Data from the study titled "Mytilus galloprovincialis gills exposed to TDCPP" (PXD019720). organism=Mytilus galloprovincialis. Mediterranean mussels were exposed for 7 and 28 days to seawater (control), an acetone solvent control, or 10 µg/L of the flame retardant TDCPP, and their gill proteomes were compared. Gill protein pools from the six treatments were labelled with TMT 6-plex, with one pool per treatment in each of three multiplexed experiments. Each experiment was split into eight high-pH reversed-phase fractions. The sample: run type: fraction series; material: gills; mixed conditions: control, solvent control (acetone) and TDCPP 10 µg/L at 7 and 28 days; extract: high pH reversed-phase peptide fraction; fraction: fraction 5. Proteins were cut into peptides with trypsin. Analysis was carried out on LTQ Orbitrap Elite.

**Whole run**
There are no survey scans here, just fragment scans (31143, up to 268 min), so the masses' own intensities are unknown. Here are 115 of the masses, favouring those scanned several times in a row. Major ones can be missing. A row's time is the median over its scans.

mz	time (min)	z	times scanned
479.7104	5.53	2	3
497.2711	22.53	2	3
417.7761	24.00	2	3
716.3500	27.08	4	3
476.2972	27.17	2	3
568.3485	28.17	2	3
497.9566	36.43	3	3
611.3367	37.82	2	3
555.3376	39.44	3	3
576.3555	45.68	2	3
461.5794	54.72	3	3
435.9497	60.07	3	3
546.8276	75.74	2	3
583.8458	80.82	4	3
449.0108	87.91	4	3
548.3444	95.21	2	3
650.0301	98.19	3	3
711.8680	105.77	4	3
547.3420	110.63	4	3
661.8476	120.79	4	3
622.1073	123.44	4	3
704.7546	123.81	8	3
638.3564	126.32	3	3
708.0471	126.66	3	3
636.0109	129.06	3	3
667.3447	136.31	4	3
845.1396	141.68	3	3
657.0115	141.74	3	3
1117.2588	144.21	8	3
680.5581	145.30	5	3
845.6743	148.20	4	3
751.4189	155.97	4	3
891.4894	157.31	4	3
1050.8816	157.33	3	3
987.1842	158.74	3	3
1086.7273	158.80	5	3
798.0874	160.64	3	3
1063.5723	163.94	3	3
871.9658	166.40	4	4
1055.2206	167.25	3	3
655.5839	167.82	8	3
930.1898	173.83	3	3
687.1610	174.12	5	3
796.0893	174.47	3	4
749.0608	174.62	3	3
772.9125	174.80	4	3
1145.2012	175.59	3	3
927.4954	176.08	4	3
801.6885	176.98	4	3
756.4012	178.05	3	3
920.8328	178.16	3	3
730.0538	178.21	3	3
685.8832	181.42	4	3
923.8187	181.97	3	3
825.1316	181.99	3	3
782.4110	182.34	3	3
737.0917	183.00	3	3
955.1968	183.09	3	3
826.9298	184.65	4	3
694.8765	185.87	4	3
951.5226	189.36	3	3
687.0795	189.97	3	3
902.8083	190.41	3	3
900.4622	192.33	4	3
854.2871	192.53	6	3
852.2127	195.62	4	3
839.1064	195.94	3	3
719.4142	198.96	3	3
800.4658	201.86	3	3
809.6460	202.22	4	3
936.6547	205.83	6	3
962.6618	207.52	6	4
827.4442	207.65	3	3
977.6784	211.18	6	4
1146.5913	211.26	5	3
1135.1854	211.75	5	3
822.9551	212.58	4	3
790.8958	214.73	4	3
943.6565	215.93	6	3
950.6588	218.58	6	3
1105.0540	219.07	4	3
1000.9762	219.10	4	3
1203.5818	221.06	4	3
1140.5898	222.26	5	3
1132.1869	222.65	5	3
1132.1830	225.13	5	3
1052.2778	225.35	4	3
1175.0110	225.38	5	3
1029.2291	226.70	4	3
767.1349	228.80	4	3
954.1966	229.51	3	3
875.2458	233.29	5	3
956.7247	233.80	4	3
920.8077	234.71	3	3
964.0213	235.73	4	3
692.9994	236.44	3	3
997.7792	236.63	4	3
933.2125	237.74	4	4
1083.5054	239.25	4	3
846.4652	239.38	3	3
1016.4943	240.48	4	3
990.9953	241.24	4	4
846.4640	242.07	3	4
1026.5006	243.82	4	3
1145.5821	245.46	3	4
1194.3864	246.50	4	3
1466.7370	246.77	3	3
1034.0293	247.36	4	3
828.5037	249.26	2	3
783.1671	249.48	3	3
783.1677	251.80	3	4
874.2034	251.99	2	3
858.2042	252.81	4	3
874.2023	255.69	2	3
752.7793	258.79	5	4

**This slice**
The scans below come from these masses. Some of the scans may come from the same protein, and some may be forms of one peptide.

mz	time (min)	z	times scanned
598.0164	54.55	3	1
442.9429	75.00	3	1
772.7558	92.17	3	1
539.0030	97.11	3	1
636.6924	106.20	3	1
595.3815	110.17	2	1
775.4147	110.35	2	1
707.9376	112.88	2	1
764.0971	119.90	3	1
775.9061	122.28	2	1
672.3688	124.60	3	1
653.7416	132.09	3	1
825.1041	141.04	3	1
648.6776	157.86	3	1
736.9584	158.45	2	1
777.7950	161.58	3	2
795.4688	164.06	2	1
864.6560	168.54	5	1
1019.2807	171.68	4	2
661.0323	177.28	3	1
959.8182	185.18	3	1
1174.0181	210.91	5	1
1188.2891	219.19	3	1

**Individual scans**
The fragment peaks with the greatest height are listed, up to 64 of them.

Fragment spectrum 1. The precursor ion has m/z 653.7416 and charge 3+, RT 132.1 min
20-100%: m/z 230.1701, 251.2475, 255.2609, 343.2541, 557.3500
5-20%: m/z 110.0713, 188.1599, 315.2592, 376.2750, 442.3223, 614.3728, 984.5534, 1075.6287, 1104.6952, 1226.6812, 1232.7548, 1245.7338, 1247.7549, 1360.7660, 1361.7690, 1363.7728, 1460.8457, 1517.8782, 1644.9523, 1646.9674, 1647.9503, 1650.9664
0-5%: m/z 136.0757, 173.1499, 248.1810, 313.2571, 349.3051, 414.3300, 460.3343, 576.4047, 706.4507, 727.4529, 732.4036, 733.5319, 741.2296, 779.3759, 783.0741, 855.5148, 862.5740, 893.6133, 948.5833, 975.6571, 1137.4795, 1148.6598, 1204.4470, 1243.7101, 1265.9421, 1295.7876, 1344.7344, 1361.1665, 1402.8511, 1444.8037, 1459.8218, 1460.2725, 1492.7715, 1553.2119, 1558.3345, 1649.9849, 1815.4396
Suggested sequence: (tmt)-LVN(deam)GIQELEK(tmt)K(tmt)
P(correct): 99%
Source protein: Creatine kinase (MGAL_10B039074, A0A8B6G3F1)
Ions assigned: 230.1701 is tag ion | 315.2592 is a1 | 343.2541 is b1 | 376.2750 is y1 | 414.3300 is a2 | 442.3223 is b2 | 557.3500 is b3 | 614.3728 is b4 | 727.4529 is b5 | 733.5319 is y2 | 855.5148 is b6 | 862.5740 is y3 | 975.6571 is y4 | 984.5534 is b7 | 1104.6952 is y5 | 1226.6812 is b9 | 1232.7548 is y6 | 1402.8511 is y8 | 1517.8782 is y9

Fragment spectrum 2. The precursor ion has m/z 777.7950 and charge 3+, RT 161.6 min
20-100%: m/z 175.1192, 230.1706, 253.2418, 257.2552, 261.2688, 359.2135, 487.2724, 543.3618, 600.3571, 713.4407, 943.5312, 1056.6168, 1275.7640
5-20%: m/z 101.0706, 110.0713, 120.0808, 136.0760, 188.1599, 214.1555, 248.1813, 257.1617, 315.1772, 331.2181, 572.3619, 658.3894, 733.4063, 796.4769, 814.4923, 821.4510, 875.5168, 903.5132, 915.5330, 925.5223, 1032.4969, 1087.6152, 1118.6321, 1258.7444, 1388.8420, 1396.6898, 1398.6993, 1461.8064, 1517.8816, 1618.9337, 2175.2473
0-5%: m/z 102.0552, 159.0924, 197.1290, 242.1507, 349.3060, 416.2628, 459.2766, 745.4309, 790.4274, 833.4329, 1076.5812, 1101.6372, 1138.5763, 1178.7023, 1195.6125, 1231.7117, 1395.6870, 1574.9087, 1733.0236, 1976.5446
Suggested sequence: (tmt)-EQLLTEIPK(tmt)YDGLVVR
P(correct): 99%
Source protein: D-3-phosphoglycerate dehydrogenase (MGAL_10B088434, A0A8B6CAF7)
Ions assigned: 101.0706 is imm. Q | 102.0552 is imm. E | 136.0760 is imm. Y | 175.1192 is y1 | 214.1555 is internal QL-CO | 230.1706 is tag ion | 242.1507 is internal QL | 257.1617 is y2-NH3 | 331.2181 is a1 | 359.2135 is b1 | 459.2766 is a2 | 487.2724 is b2 | 543.3618 is y5 | 572.3619 is a3 | 600.3571 is b3 | 658.3894 is y6 | 713.4407 is b4 | 733.4063 is internal PK(tmt)YD | 790.4274 is internal PK(tmt)YDG | 796.4769 is b5-H2O | 814.4923 is b5 | 821.4510 is y7 | 903.5132 is internal PK(tmt)YDGL | 915.5330 is a6 | 925.5223 is b6-H2O | 943.5312 is b6 | 1056.6168 is b7 | 1178.7023 is y8 | 1258.7444 is y9-NH3 | 1275.7640 is y9 | 1388.8420 is y10 | 1517.8816 is y11 | 1618.9337 is y12

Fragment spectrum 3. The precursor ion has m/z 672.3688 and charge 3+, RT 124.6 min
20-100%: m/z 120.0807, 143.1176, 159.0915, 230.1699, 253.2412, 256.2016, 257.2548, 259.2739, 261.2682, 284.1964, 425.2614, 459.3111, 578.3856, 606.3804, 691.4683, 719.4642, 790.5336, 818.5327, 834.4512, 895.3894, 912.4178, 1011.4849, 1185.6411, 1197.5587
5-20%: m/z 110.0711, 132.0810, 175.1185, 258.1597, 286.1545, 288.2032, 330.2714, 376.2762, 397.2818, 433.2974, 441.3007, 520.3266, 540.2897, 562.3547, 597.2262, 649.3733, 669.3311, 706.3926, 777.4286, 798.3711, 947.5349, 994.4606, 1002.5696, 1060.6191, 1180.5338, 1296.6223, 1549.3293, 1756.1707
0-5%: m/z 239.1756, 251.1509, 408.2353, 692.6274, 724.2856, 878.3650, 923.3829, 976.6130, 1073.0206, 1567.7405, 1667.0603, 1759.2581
Suggested sequence: K(tmt)TFLVWVNEEDHLR
P(correct): 75%
Other candidates: (tmt)-KTFLVWVNEEDHLR (prob. 20%)
Source protein: Creatine kinase (MGAL_10B039074, A0A8B6G3F1)
Ions assigned, taking the likeliest candidate: 110.0711 is imm. H | 120.0807 is imm. F | 159.0915 is imm. W | 175.1185 is y1 | 230.1699 is tag ion | 251.1509 is internal HL | 258.1597 is internal VW-CO | 286.1545 is internal VW | 288.2032 is y2 | 330.2714 is a1 | 408.2353 is y3-NH3 | 425.2614 is y3 | 441.3007 is b2-H2O | 459.3111 is b2 | 540.2897 is y4 | 578.3856 is a3 | 606.3804 is b3 | 669.3311 is y5 | 691.4683 is a4 | 719.4642 is b4 | 790.5336 is a5 | 798.3711 is y6 | 818.5327 is b5 | 895.3894 is y7-NH3 | 912.4178 is y7 | 994.4606 is y8-NH3 | 1011.4849 is y8 | 1180.5338 is y9-NH3 | 1197.5587 is y9 | 1296.6223 is y10

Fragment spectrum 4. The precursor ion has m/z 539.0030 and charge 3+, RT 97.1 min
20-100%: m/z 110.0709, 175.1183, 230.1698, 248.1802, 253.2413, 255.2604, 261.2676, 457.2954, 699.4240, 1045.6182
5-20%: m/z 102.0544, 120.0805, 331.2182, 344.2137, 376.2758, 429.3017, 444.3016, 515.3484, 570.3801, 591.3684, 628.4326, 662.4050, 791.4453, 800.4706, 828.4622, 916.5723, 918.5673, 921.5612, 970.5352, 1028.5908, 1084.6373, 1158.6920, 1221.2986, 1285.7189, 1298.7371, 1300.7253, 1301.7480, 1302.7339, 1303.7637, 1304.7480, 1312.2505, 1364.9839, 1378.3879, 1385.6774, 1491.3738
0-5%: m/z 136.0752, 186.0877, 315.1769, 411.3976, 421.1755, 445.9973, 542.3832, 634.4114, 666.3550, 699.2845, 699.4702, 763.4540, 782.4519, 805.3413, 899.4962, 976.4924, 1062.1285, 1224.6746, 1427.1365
Suggested sequence: (tmt)-GGIIEEAAIK(tmt)R
P(correct): 99%
Source protein: D-3-phosphoglycerate dehydrogenase (MGAL_10B088434, A0A8B6CAF7)
Ions assigned: 102.0544 is imm. E | 175.1183 is y1 | 230.1698 is tag ion | 344.2137 is b2 | 429.3017 is a3 | 457.2954 is b3 | 515.3484 is y2-NH3 | 542.3832 is a4 | 570.3801 is b4 | 628.4326 is y3-NH3 | 699.4240 is b5 | 699.4702 is y4-NH3 | 800.4706 is a6 | 828.4622 is b6 | 899.4962 is b7 | 916.5723 is y6 | 970.5352 is b8 | 1028.5908 is y7-NH3 | 1045.6182 is y7 | 1158.6920 is y8

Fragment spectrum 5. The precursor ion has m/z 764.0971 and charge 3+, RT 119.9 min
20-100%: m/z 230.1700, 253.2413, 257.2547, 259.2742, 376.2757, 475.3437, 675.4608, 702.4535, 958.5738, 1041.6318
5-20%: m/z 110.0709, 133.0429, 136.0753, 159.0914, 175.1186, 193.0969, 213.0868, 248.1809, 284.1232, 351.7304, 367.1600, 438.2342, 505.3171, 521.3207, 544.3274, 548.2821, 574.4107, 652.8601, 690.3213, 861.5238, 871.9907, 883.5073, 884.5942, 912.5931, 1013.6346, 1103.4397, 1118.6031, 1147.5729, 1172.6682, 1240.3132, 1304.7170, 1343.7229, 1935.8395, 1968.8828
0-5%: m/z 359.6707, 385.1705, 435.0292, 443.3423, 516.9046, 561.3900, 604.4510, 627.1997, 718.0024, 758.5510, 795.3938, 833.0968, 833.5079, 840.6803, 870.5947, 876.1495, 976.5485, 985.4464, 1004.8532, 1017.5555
Suggested sequence: (tmt)-K(tmt)DPLEMC(cam)PGETVVK(tmt)
P(correct): 99%
Source protein: Regulator of chromosome condensation (MGAL_10B016071, A0A8B6D7C8)
Ions assigned: 133.0429 is imm. C(cam) | 230.1700 is tag ion | 284.1232 is internal PGE | 351.7304 is b2 2+ | 376.2757 is y1 | 385.1705 is internal PGET | 475.3437 is y2 | 521.3207 is b5 2+ | 574.4107 is y3 | 675.4608 is y4 | 702.4535 is b2 | 861.5238 is y6 | 884.5942 is a4 | 912.5931 is b4 | 958.5738 is y7 | 1013.6346 is a5 | 1041.6318 is b5 | 1118.6031 is y8 | 1172.6682 is b6

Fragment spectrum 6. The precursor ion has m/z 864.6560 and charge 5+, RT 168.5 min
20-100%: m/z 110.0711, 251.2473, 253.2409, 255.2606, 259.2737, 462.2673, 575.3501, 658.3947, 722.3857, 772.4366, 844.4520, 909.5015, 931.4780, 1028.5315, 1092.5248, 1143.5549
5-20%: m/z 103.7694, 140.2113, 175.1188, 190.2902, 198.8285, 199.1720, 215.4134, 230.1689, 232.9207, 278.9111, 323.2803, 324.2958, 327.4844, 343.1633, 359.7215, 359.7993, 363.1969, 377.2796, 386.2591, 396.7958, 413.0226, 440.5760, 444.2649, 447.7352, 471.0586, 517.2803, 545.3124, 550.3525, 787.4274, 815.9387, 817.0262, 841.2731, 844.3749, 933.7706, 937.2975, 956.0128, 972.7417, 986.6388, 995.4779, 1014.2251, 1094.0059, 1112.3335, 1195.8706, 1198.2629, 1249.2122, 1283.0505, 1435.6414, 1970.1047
Suggested sequence: (tmt)-VDTINHPK(tmt)PDFGDISK(tmt)LDFGDIDPSGEM(ox)IVSTR
P(correct): 90%
Source protein: Creatine kinase (MGAL_10B039074, A0A8B6G3F1)
Ions assigned: 110.0711 is imm. H | 175.1188 is y1 | 230.1689 is tag ion | 363.1969 is y3 | 444.2649 is b2 | 462.2673 is y4 | 545.3124 is b3 | 575.3501 is y5 | 658.3947 is b4 | 722.3857 is y6 | 772.4366 is b5 | 787.4274 is y7-CH4SO | 844.4520 is y8-CH4SO | 909.5015 is b6 | 931.4780 is y9-CH4SO | 995.4779 is y9 | 1028.5315 is y10-CH4SO | 1092.5248 is y10 | 1143.5549 is y11-CH4SO

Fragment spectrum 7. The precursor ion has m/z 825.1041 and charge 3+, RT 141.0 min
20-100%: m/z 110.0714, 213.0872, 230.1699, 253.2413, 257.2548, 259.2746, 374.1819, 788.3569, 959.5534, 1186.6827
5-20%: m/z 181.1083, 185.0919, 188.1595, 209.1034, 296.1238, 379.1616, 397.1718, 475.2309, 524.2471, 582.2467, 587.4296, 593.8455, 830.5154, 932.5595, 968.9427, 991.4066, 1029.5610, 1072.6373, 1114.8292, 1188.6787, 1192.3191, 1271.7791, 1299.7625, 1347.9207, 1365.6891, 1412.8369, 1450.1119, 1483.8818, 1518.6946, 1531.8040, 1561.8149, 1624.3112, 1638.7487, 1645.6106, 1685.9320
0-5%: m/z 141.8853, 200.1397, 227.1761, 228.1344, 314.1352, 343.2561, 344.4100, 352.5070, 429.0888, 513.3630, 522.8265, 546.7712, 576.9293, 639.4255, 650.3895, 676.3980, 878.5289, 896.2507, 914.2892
Suggested sequence: (tmt)-K(tmt)QDEINLLASDPDTTHAF
P(correct): 99%
Source protein: VWFA domain-containing protein (MGAL_10B053114, A0A8B6EJF4)
Ions assigned: 110.0714 is imm. H | 181.1083 is internal HA-CO | 185.0919 is internal DP-CO | 200.1397 is internal IN-CO | 209.1034 is internal HA | 213.0872 is internal DP | 227.1761 is internal LL | 228.1344 is internal IN | 230.1699 is tag ion | 296.1238 is internal PDT-H2O | 314.1352 is internal PDT | 374.1819 is y3 | 475.2309 is y4 | 587.4296 is b1 | 593.8455 is b6 2+ | 650.3895 is b7 2+ | 788.3569 is y7 | 830.5154 is b3 | 959.5534 is b4 | 1072.6373 is b5 | 1186.6827 is b6 | 1271.7791 is a7 | 1299.7625 is b7 | 1412.8369 is b8 | 1483.8818 is b9 | 1685.9320 is b11

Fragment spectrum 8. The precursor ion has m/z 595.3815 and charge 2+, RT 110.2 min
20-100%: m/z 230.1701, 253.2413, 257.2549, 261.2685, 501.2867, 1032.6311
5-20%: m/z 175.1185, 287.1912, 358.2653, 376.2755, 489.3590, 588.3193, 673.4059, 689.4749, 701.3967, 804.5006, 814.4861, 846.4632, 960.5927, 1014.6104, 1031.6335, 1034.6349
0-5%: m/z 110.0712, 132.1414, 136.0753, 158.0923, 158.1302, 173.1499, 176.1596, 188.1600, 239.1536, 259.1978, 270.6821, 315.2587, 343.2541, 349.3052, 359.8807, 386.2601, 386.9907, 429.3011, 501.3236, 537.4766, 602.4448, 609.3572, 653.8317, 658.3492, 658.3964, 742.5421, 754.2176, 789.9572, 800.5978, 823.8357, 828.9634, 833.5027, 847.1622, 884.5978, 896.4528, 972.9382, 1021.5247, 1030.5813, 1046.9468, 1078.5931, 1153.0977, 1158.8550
Suggested sequence: (tmt)-GVDSILK(tmt)
P(correct): 99%
Source protein: Regulator of chromosome condensation (MGAL_10B016071, A0A8B6D7C8)
Ions assigned: 230.1701 is tag ion | 259.1978 is a1 | 287.1912 is b1 | 358.2653 is a2 | 376.2755 is y1 | 386.2601 is b2 | 489.3590 is y2 | 501.2867 is b3 | 588.3193 is b4 | 602.4448 is y3 | 673.4059 is a5 | 689.4749 is y4 | 701.3967 is b5 | 804.5006 is y5 | 814.4861 is b6

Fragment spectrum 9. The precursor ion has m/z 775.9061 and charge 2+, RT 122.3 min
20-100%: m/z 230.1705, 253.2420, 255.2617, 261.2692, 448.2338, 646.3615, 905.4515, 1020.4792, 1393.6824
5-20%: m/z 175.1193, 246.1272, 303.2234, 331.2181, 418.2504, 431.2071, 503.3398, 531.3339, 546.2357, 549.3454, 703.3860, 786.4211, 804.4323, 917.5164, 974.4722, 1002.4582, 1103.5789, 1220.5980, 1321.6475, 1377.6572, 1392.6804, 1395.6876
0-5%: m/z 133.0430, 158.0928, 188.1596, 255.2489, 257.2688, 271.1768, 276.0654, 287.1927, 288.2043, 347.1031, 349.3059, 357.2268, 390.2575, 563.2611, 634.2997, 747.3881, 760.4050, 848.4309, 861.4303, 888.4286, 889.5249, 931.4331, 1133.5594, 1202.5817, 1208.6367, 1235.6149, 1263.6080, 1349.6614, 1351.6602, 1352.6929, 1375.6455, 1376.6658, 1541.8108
Suggested sequence: (tmt)-TSLN(deam)GTLADC(cam)IR
P(correct): 99%
Source protein: Creatine kinase (MGAL_10B039074, A0A8B6G3F1)
Ions assigned: 133.0430 is imm. C(cam) | 158.0928 is y1-NH3 | 175.1193 is y1 | 230.1705 is tag ion | 271.1768 is y2-NH3 | 276.0654 is internal DC(cam) | 288.2043 is y2 | 303.2234 is a1 | 331.2181 is b1 | 347.1031 is internal ADC(cam) | 390.2575 is a2 | 418.2504 is b2 | 431.2071 is y3-NH3 | 448.2338 is y3 | 503.3398 is a3 | 531.3339 is b3 | 546.2357 is y4-NH3 | 563.2611 is y4 | 634.2997 is y5 | 646.3615 is b4 | 703.3860 is b5 | 747.3881 is y6 | 786.4211 is b6-H2O | 804.4323 is b6 | 848.4309 is y7 | 888.4286 is y8-NH3 | 889.5249 is a7 | 905.4515 is y8 | 917.5164 is b7 | 1020.4792 is y9 | 1103.5789 is b9 | 1133.5594 is y10 | 1202.5817 is y11-H2O | 1220.5980 is y11 | 1235.6149 is a10 | 1263.6080 is b10

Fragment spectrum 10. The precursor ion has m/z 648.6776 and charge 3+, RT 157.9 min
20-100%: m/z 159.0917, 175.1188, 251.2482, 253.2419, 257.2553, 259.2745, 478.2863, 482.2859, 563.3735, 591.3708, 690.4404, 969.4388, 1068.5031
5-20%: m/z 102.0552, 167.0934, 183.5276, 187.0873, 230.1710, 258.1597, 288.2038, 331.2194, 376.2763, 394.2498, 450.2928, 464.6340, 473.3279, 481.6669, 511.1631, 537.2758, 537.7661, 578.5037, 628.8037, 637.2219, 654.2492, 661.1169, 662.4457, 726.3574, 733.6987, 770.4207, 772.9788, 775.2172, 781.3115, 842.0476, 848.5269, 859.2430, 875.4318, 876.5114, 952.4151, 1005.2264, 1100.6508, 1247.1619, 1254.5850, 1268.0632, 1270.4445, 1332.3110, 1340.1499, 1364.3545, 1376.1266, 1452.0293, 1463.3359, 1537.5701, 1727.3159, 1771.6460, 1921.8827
Suggested sequence: (tmt)-TFLVWVNEEDH(cam)LR
P(correct): 75%
Other candidates: other (prob. 25%)
Source protein: Creatine kinase (MGAL_10B039074, A0A8B6G3F1), if the peptide is right
Ions assigned: 102.0552 is imm. E | 159.0917 is imm. W | 175.1188 is y1 | 230.1710 is tag ion | 288.2038 is y2 | 331.2194 is b1 | 450.2928 is a2 | 478.2863 is b2 | 482.2859 is y3 | 563.3735 is a3 | 591.3708 is b3 | 662.4457 is a4 | 690.4404 is b4 | 726.3574 is y5 | 848.5269 is a5 | 876.5114 is b5 | 952.4151 is y7-NH3 | 969.4388 is y7 | 1068.5031 is y8 | 1254.5850 is y9

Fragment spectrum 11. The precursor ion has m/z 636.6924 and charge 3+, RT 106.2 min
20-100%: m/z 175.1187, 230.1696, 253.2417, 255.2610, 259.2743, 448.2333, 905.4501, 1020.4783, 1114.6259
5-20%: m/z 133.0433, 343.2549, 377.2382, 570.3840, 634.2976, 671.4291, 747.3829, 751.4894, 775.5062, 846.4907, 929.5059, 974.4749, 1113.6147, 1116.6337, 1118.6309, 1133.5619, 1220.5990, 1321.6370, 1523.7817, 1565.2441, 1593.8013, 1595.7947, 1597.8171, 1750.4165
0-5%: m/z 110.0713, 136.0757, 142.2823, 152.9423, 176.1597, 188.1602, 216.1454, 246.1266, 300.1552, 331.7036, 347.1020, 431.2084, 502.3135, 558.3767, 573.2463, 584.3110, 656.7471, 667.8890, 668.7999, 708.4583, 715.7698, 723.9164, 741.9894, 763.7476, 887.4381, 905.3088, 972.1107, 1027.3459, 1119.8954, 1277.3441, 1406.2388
Relative to scan 9, the neutral mass is about 357.26 Da heavier. Recurring here: that scan's y1, y3, y5, y6, y8, y9, y10 and y11. Moved by the same mass: that scan's b2 to 775.5062 (b3 here).
Suggested sequence: (tmt)-K(tmt)TSLN(deam)GTLADC(cam)IR
P(correct): 99%
Source protein: Creatine kinase (MGAL_10B039074, A0A8B6G3F1)
Ions assigned: 133.0433 is imm. C(cam) | 175.1187 is y1 | 230.1696 is tag ion | 300.1552 is internal LAD | 347.1020 is internal ADC(cam) | 431.2084 is y3-NH3 | 448.2333 is y3 | 502.3135 is b5 2+ | 634.2976 is y5 | 747.3829 is y6 | 775.5062 is b3 | 887.4381 is y8-H2O | 905.4501 is y8 | 1020.4783 is y9 | 1133.5619 is y10 | 1220.5990 is y11 | 1321.6370 is y12

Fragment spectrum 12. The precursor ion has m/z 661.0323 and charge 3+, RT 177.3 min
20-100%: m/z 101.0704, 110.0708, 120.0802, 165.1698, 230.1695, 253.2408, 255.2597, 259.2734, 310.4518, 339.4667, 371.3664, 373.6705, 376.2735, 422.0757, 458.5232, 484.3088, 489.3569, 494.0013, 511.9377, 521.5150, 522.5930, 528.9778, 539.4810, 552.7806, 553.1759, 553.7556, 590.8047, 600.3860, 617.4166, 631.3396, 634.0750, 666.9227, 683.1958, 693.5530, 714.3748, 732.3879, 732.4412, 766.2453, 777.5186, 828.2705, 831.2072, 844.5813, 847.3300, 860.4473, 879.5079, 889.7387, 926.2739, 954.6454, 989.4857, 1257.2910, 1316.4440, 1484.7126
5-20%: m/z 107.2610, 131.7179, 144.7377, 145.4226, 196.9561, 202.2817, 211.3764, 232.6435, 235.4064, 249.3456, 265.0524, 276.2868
Suggested sequence: (tmt)-QC(cam)LTQELFDQLK(tmt)
P(correct): 99%
Source protein: Creatine kinase (MGAL_10B039074, A0A8B6G3F1)
Ions assigned: 101.0704 is imm. Q | 120.0802 is imm. F | 230.1695 is tag ion | 376.2735 is y1 | 489.3569 is y2 | 600.3860 is y3-NH3 | 617.4166 is y3 | 631.3396 is b3 | 714.3748 is b4-H2O | 732.3879 is b4 | 732.4412 is y4 | 860.4473 is b5 | 879.5079 is y5 | 989.4857 is b6

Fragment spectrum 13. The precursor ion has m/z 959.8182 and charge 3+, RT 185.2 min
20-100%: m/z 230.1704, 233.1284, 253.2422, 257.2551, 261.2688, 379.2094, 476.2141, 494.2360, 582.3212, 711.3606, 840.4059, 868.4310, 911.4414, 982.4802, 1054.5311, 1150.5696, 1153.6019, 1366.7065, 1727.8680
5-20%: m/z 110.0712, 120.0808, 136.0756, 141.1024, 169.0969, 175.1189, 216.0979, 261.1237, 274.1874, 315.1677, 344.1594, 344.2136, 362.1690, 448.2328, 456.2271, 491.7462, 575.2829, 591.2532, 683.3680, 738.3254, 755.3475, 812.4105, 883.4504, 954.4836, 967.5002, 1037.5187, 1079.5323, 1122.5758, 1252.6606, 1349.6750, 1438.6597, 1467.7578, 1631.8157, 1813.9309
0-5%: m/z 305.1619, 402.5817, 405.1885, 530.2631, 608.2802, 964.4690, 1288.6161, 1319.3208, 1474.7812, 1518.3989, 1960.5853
Suggested sequence: (tmt)-NTHEEAAPAPYTNVVSVIFNN(deam)GFR
P(correct): 99%
Source protein: D-3-phosphoglycerate dehydrogenase (MGAL_10B088434, A0A8B6CAF7)
Ions assigned: 110.0712 is imm. H | 120.0808 is imm. F | 136.0756 is imm. Y | 141.1024 is internal AP-CO | 169.0969 is internal AP | 175.1189 is y1 | 216.0979 is internal TN | 230.1704 is tag ion | 233.1284 is internal PY-CO | 261.1237 is internal PY | 305.1619 is y2-NH3 | 315.1677 is internal TNV | 344.1594 is internal PYT-H2O | 344.2136 is b1 | 362.1690 is internal PYT | 379.2094 is y3 | 456.2271 is b6 2+ | 476.2141 is internal PYTN | 491.7462 is b7 2+ | 494.2360 is y4 | 530.2631 is internal PAPYT | 575.2829 is internal PYTNV | 582.3212 is b3 | 591.2532 is y5-NH3 | 608.2802 is y5 | 683.3680 is a4 | 711.3606 is b4 | 738.3254 is y6-NH3 | 755.3475 is y6 | 812.4105 is a5 | 840.4059 is b5 | 868.4310 is y7 | 883.4504 is a6 | 911.4414 is b6 | 954.4836 is a7 | 964.4690 is b7-H2O | 967.5002 is y8 | 982.4802 is b7 | 1054.5311 is y9 | 1079.5323 is b8 | 1122.5758 is a9 | 1150.5696 is b9 | 1153.6019 is y10 | 1252.6606 is y11 | 1349.6750 is y12-NH3 | 1366.7065 is y12 | 1467.7578 is y13 | 1727.8680 is y15

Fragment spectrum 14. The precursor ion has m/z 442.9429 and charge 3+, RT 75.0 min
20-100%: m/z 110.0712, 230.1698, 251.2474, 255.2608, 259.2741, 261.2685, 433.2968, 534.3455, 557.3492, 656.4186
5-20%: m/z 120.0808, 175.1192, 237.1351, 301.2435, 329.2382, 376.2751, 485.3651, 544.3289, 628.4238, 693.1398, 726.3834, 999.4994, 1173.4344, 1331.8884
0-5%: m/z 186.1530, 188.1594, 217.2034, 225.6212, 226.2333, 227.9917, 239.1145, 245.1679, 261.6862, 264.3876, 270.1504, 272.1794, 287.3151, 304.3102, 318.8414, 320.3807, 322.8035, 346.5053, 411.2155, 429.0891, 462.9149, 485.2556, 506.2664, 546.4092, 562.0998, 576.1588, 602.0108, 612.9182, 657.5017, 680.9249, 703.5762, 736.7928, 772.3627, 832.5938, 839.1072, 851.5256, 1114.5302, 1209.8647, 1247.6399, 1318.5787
Suggested sequence: (tmt)-VIDVHTGK(tmt)
P(correct): 90%
Source protein: 4-coumarate--CoA ligase (MGAL_10B072428, A0A8B6F330)
Ions assigned: 110.0712 is imm. H | 230.1698 is tag ion | 237.1351 is internal VH | 239.1145 is internal HT | 301.2435 is a1 | 329.2382 is b1 | 376.2751 is y1 | 433.2968 is y2 | 534.3455 is y3 | 557.3492 is b3 | 628.4238 is a4 | 656.4186 is b4

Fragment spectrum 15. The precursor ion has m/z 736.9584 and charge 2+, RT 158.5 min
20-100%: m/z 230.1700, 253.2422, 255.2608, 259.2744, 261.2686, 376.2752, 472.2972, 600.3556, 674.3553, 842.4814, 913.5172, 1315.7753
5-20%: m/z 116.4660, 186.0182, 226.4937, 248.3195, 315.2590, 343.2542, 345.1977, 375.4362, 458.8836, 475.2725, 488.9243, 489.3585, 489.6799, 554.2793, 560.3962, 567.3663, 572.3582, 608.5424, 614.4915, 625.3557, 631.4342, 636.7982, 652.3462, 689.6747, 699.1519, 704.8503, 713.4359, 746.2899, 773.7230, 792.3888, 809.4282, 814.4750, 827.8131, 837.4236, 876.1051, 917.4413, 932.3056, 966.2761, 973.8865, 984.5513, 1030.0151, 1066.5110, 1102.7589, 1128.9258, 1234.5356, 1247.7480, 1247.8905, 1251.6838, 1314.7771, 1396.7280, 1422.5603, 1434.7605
Suggested sequence: (tmt)-IEQLEAALK(tmt)
P(correct): 99%
Source protein: Tropomyosin (MGAL_10B038529, A0A8B6F9D9)
Ions assigned: 230.1700 is tag ion | 315.2590 is a1 | 343.2542 is b1 | 376.2752 is y1 | 472.2972 is b2 | 489.3585 is y2 | 560.3962 is y3 | 572.3582 is a3 | 600.3556 is b3 | 631.4342 is y4 | 713.4359 is b4 | 842.4814 is b5 | 913.5172 is b6 | 984.5513 is b7

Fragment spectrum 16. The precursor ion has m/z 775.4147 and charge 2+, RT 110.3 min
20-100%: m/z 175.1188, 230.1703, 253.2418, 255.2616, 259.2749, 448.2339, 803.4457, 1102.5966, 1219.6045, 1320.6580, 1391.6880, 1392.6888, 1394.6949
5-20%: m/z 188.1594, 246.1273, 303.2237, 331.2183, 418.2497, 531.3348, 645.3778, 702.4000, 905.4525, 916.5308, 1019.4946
Relative to scan 9, this peptide measures about 0.98 Da lighter. The peaks in common include scan 9's b1, b2, b3, y1, y3 and y8. Shifted by that mass: scan 9's b4 to 645.3778, b5 to 702.4000, b6 to 803.4457, b7 to 916.5308, b9 to 1102.5966.
Suggested sequence: (tmt)-TSLNGTLADC(cam)IR
P(correct): 99%
Source protein: Creatine kinase (MGAL_10B039074, A0A8B6G3F1)
Ions assigned: 175.1188 is y1 | 230.1703 is tag ion | 303.2237 is a1 | 331.2183 is b1 | 418.2497 is b2 | 448.2339 is y3 | 531.3348 is b3 | 645.3778 is b4 | 702.4000 is b5 | 803.4457 is b6 | 905.4525 is y8 | 916.5308 is b7 | 1019.4946 is y9 | 1102.5966 is b9 | 1219.6045 is y11

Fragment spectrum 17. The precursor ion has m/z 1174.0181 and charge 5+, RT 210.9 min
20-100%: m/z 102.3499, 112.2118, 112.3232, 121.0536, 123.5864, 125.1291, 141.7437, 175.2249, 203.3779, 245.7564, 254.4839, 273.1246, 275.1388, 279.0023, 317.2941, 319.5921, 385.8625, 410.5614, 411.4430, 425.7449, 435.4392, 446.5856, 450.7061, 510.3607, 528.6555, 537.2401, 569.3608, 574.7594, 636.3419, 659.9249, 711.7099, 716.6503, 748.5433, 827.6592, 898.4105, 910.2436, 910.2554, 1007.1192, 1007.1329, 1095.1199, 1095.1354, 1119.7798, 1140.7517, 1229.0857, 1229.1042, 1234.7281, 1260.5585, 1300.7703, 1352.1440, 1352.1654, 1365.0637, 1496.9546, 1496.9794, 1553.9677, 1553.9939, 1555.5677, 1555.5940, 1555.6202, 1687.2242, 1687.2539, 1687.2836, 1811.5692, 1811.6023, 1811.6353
Suggested sequence: no reliable match

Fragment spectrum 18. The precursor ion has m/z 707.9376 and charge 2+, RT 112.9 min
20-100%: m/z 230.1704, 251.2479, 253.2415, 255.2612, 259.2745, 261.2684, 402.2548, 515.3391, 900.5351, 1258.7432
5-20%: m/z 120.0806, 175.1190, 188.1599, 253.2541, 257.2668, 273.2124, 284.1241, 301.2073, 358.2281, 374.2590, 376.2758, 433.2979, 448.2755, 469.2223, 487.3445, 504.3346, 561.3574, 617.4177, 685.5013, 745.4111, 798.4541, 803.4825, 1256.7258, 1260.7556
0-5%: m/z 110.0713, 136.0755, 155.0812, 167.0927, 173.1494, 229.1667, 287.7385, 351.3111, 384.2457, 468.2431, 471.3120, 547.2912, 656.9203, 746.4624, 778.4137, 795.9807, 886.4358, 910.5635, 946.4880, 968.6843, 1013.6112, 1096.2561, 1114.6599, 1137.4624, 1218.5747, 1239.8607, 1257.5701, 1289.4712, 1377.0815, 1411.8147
Suggested sequence: (tmt)-ATLPGELAGK(tmt)
P(correct): 99%
Source protein: Creatine kinase (MGAL_10B039074, A0A8B6G3F1)
Ions assigned: 230.1704 is tag ion | 273.2124 is a1 | 284.1241 is internal PGE | 301.2073 is b1 | 374.2590 is a2 | 376.2758 is y1 | 384.2457 is b2-H2O | 402.2548 is b2 | 433.2979 is y2 | 468.2431 is internal PGELA | 487.3445 is a3 | 504.3346 is y3 | 515.3391 is b3 | 617.4177 is y4 | 746.4624 is y5 | 798.4541 is b6 | 803.4825 is y6 | 900.5351 is y7 | 1013.6112 is y8 | 1114.6599 is y9

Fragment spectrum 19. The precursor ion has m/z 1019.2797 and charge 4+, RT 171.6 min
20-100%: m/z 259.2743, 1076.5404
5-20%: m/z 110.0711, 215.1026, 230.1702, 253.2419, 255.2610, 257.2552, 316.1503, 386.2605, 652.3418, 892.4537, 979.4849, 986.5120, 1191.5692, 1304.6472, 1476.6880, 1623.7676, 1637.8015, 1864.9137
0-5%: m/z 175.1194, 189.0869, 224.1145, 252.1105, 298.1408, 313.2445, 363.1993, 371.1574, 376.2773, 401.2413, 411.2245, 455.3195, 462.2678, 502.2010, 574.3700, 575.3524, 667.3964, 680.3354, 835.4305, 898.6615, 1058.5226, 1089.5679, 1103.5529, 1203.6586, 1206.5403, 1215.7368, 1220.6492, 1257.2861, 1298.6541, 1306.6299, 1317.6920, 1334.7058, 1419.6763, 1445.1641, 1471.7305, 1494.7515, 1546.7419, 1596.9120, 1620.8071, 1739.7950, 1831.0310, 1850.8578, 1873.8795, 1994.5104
Relative to scan 6, this peptide measures about 245.15 Da lighter. The peaks in common include scan 6's y1, y3, y4 and y5.
Suggested sequence: VDTINHPK(tmt)PDFGDISK(tmt)LDFGDIDPSGEMIVSTR
P(correct): 99%
Source protein: Creatine kinase (MGAL_10B039074, A0A8B6G3F1)
Ions assigned: 110.0711 is imm. H | 175.1194 is y1 | 189.0869 is internal ST | 215.1026 is b2 | 224.1145 is internal NH-CO | 230.1702 is tag ion | 252.1105 is internal NH | 298.1408 is b3-H2O | 316.1503 is b3 | 363.1993 is y3 | 371.1574 is internal PSGE | 401.2413 is internal IVST | 411.2245 is b4-H2O | 455.3195 is internal PK(tmt) | 462.2678 is y4 | 575.3524 is y5 | 652.3418 is a6 | 667.3964 is internal PK(tmt)PD | 680.3354 is b6 | 835.4305 is y7 | 892.4537 is y8 | 979.4849 is y9 | 1058.5226 is y10-H2O | 1076.5404 is y10 | 1191.5692 is y11 | 1304.6472 is y12 | 1419.6763 is y13 | 1476.6880 is y14 | 1623.7676 is y15

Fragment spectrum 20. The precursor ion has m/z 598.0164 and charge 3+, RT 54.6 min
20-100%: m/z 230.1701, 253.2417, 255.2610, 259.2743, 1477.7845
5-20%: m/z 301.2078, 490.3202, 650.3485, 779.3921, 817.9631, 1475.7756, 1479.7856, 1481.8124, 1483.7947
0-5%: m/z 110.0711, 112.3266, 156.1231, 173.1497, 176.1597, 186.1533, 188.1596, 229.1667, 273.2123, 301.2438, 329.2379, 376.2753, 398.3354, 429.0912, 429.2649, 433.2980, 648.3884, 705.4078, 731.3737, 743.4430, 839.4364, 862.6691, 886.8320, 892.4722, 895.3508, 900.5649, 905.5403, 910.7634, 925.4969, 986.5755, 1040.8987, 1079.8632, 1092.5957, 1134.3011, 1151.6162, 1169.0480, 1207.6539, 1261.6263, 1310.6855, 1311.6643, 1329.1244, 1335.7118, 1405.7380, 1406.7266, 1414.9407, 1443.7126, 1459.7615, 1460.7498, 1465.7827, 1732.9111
Suggested sequence: (tmt)-AQGGK(tmt)IEC(cam)GGK(tmt)
P(correct): 90%
Source protein: aldehyde dehydrogenase (NAD(+)) (MGAL_10B008825, A0A8B6G8I1)
Ions assigned: 230.1701 is tag ion | 273.2123 is a1 | 301.2078 is b1 | 376.2753 is y1 | 429.2649 is b2 | 433.2980 is y2 | 490.3202 is y3 | 650.3485 is y4 | 779.3921 is y5 | 892.4722 is y6 | 900.5649 is b5

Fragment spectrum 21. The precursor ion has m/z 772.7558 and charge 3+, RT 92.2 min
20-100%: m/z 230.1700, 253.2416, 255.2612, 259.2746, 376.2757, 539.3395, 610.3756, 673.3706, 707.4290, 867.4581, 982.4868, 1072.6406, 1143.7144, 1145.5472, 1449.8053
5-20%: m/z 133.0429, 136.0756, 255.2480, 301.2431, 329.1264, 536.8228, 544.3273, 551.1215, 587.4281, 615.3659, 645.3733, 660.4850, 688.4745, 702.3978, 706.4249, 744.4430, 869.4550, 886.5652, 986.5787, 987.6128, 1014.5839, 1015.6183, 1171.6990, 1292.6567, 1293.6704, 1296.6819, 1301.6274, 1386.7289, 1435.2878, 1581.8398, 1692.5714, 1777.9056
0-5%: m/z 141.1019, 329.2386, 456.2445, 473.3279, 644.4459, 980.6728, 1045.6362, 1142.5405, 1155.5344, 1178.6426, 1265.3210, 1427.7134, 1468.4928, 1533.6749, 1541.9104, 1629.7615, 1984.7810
Suggested sequence: (tmt)-K(tmt)TPTEGVYDC(cam)PAYK(tmt)
P(correct): 99%
Source protein: Uncharacterized protein (MGAL_10B083861, A0A8B6GFG3)
Ions assigned: 133.0429 is imm. C(cam) | 136.0756 is imm. Y | 230.1700 is tag ion | 329.1264 is internal C(cam)PA | 376.2757 is y1 | 536.8228 is b6 2+ | 539.3395 is y2 | 587.4281 is b1 | 610.3756 is y3 | 660.4850 is a2 | 688.4745 is b2 | 707.4290 is y4 | 867.4581 is y5 | 982.4868 is y6 | 1015.6183 is b5 | 1072.6406 is b6 | 1143.7144 is a7 | 1145.5472 is y7 | 1171.6990 is b7 | 1301.6274 is y9 | 1449.8053 is b9 | 1777.9056 is b12

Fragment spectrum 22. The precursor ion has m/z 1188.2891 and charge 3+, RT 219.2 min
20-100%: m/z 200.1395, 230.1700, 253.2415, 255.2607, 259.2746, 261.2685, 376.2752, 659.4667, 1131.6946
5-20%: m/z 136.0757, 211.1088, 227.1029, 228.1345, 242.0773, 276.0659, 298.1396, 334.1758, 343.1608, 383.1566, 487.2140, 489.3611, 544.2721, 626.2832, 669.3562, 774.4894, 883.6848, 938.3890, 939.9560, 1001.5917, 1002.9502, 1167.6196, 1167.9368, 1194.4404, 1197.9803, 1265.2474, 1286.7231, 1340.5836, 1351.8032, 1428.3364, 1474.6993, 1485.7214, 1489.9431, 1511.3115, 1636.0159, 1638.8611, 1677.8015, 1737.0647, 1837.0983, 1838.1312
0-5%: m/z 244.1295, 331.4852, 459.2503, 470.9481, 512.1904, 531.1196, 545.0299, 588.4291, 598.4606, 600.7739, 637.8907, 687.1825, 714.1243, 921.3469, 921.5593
Suggested sequence: NLDSGVGLYAC(cam)DPEAYTTFK(tmt)PLFDAVIK(tmt)
P(correct): 90%
Source protein: Creatine kinase (MGAL_10B039074, A0A8B6G3F1)
Ions assigned: 136.0757 is imm. Y | 200.1395 is a2 | 211.1088 is b2-NH3 | 228.1345 is b2 | 230.1700 is tag ion | 244.1295 is internal SGV | 298.1396 is internal PEA | 334.1758 is internal GLY | 343.1608 is b3 | 376.2752 is y1 | 487.2140 is b5 | 489.3611 is y2 | 544.2721 is internal PLFDA | 588.4291 is y3 | 626.2832 is b7-NH3 | 659.4667 is y4 | 774.4894 is y5 | 921.5593 is y6 | 1131.6946 is y8 | 1636.0159 is y10 | 1737.0647 is y11 | 1838.1312 is y12

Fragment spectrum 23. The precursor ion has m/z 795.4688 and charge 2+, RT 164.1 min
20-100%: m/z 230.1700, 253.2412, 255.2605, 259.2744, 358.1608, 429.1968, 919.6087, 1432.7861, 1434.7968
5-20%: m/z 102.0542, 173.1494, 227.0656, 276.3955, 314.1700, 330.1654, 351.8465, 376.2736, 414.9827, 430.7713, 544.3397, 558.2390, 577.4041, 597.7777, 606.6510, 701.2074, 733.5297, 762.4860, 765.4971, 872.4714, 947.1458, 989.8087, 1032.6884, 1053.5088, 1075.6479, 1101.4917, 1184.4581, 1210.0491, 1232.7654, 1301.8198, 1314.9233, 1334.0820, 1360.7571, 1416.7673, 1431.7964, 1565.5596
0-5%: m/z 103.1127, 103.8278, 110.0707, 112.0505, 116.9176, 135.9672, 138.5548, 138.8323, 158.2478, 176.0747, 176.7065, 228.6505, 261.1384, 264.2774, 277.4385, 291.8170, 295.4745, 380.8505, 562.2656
Suggested sequence: (ac)-SDLAELWK(tmt)K(tmt)
P(correct): 99%
Source protein: Creatine kinase (MGAL_10B039074, A0A8B6G3F1)
Ions assigned: 102.0542 is a1 | 227.0656 is b2-H2O | 230.1700 is tag ion | 314.1700 is internal LAE | 330.1654 is a3 | 358.1608 is b3 | 376.2736 is y1 | 429.1968 is b4 | 558.2390 is b5 | 733.5297 is y2 | 919.6087 is y3 | 1032.6884 is y4 | 1232.7654 is y6

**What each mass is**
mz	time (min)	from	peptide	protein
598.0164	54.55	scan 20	(tmt)-AQGGK(tmt)IEC(cam)GGK(tmt)	aldehyde dehydrogenase (NAD(+)) (A0A8B6G8I1)
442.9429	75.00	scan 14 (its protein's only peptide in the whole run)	(tmt)-VIDVHTGK(tmt)	4-coumarate--CoA ligase (A0A8B6F330) (rests on one peptide)
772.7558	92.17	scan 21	(tmt)-K(tmt)TPTEGVYDC(cam)PAYK(tmt)	Uncharacterized protein (A0A8B6GFG3)
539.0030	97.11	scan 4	(tmt)-GGIIEEAAIK(tmt)R	D-3-phosphoglycerate dehydrogenase (A0A8B6CAF7)
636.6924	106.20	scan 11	(tmt)-K(tmt)TSLN(deam)GTLADC(cam)IR	Creatine kinase (A0A8B6G3F1)
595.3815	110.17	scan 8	(tmt)-GVDSILK(tmt)	Regulator of chromosome condensation (A0A8B6D7C8)
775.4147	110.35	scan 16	(tmt)-TSLNGTLADC(cam)IR	Creatine kinase (A0A8B6G3F1)
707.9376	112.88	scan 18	(tmt)-ATLPGELAGK(tmt)	Creatine kinase (A0A8B6G3F1)
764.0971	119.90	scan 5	(tmt)-K(tmt)DPLEMC(cam)PGETVVK(tmt)	Regulator of chromosome condensation (A0A8B6D7C8)
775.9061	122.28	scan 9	(tmt)-TSLN(deam)GTLADC(cam)IR	Creatine kinase (A0A8B6G3F1)
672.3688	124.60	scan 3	K(tmt)TFLVWVNEEDHLR (site uncertain)	Creatine kinase (A0A8B6G3F1)
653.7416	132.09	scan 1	(tmt)-LVN(deam)GIQELEK(tmt)K(tmt)	Creatine kinase (A0A8B6G3F1)
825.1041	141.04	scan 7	(tmt)-K(tmt)QDEINLLASDPDTTHAF	VWFA domain-containing protein (A0A8B6EJF4)
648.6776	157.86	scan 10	(tmt)-TFLVWVNEEDH(cam)LR (uncertain)	Creatine kinase (A0A8B6G3F1), if the peptide is right
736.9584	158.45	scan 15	(tmt)-IEQLEAALK(tmt)	Tropomyosin (A0A8B6F9D9)
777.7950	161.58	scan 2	(tmt)-EQLLTEIPK(tmt)YDGLVVR	D-3-phosphoglycerate dehydrogenase (A0A8B6CAF7)
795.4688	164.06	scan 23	(ac)-SDLAELWK(tmt)K(tmt)	Creatine kinase (A0A8B6G3F1)
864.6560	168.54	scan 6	(tmt)-VDTINHPK(tmt)PDFGDISK(tmt)LDFGDIDPSGEM(ox)IVSTR	Creatine kinase (A0A8B6G3F1)
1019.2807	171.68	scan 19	VDTINHPK(tmt)PDFGDISK(tmt)LDFGDIDPSGEMIVSTR	Creatine kinase (A0A8B6G3F1)
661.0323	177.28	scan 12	(tmt)-QC(cam)LTQELFDQLK(tmt)	Creatine kinase (A0A8B6G3F1)
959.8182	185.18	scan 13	(tmt)-NTHEEAAPAPYTNVVSVIFNN(deam)GFR	D-3-phosphoglycerate dehydrogenase (A0A8B6CAF7)
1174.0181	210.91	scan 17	unassigned	-
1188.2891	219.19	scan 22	NLDSGVGLYAC(cam)DPEAYTTFK(tmt)PLFDAVIK(tmt)	Creatine kinase (A0A8B6G3F1)

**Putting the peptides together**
- Scans 1, 3, 6, 9, 11, 12, 16, 18, 19, 22 and 23: 9 peptides of Creatine kinase (MGAL_10B039074, A0A8B6G3F1). These scans cover residues 2-10, 26-37, 40-52, 57-84, 89-121, 154-163, 213-226 and 243-253 of its 341 residues. Scan 10 may belong here too.
- Scans 2, 4 and 13: 3 peptides of D-3-phosphoglycerate dehydrogenase (MGAL_10B088434, A0A8B6CAF7). These scans cover residues 38-53, 237-247 and 411-434 of its 569 residues.
- Scans 5 and 8: 2 peptides of Regulator of chromosome condensation (MGAL_10B016071, A0A8B6D7C8). These scans cover residues 430-443 and 486-492 of its 1004 residues.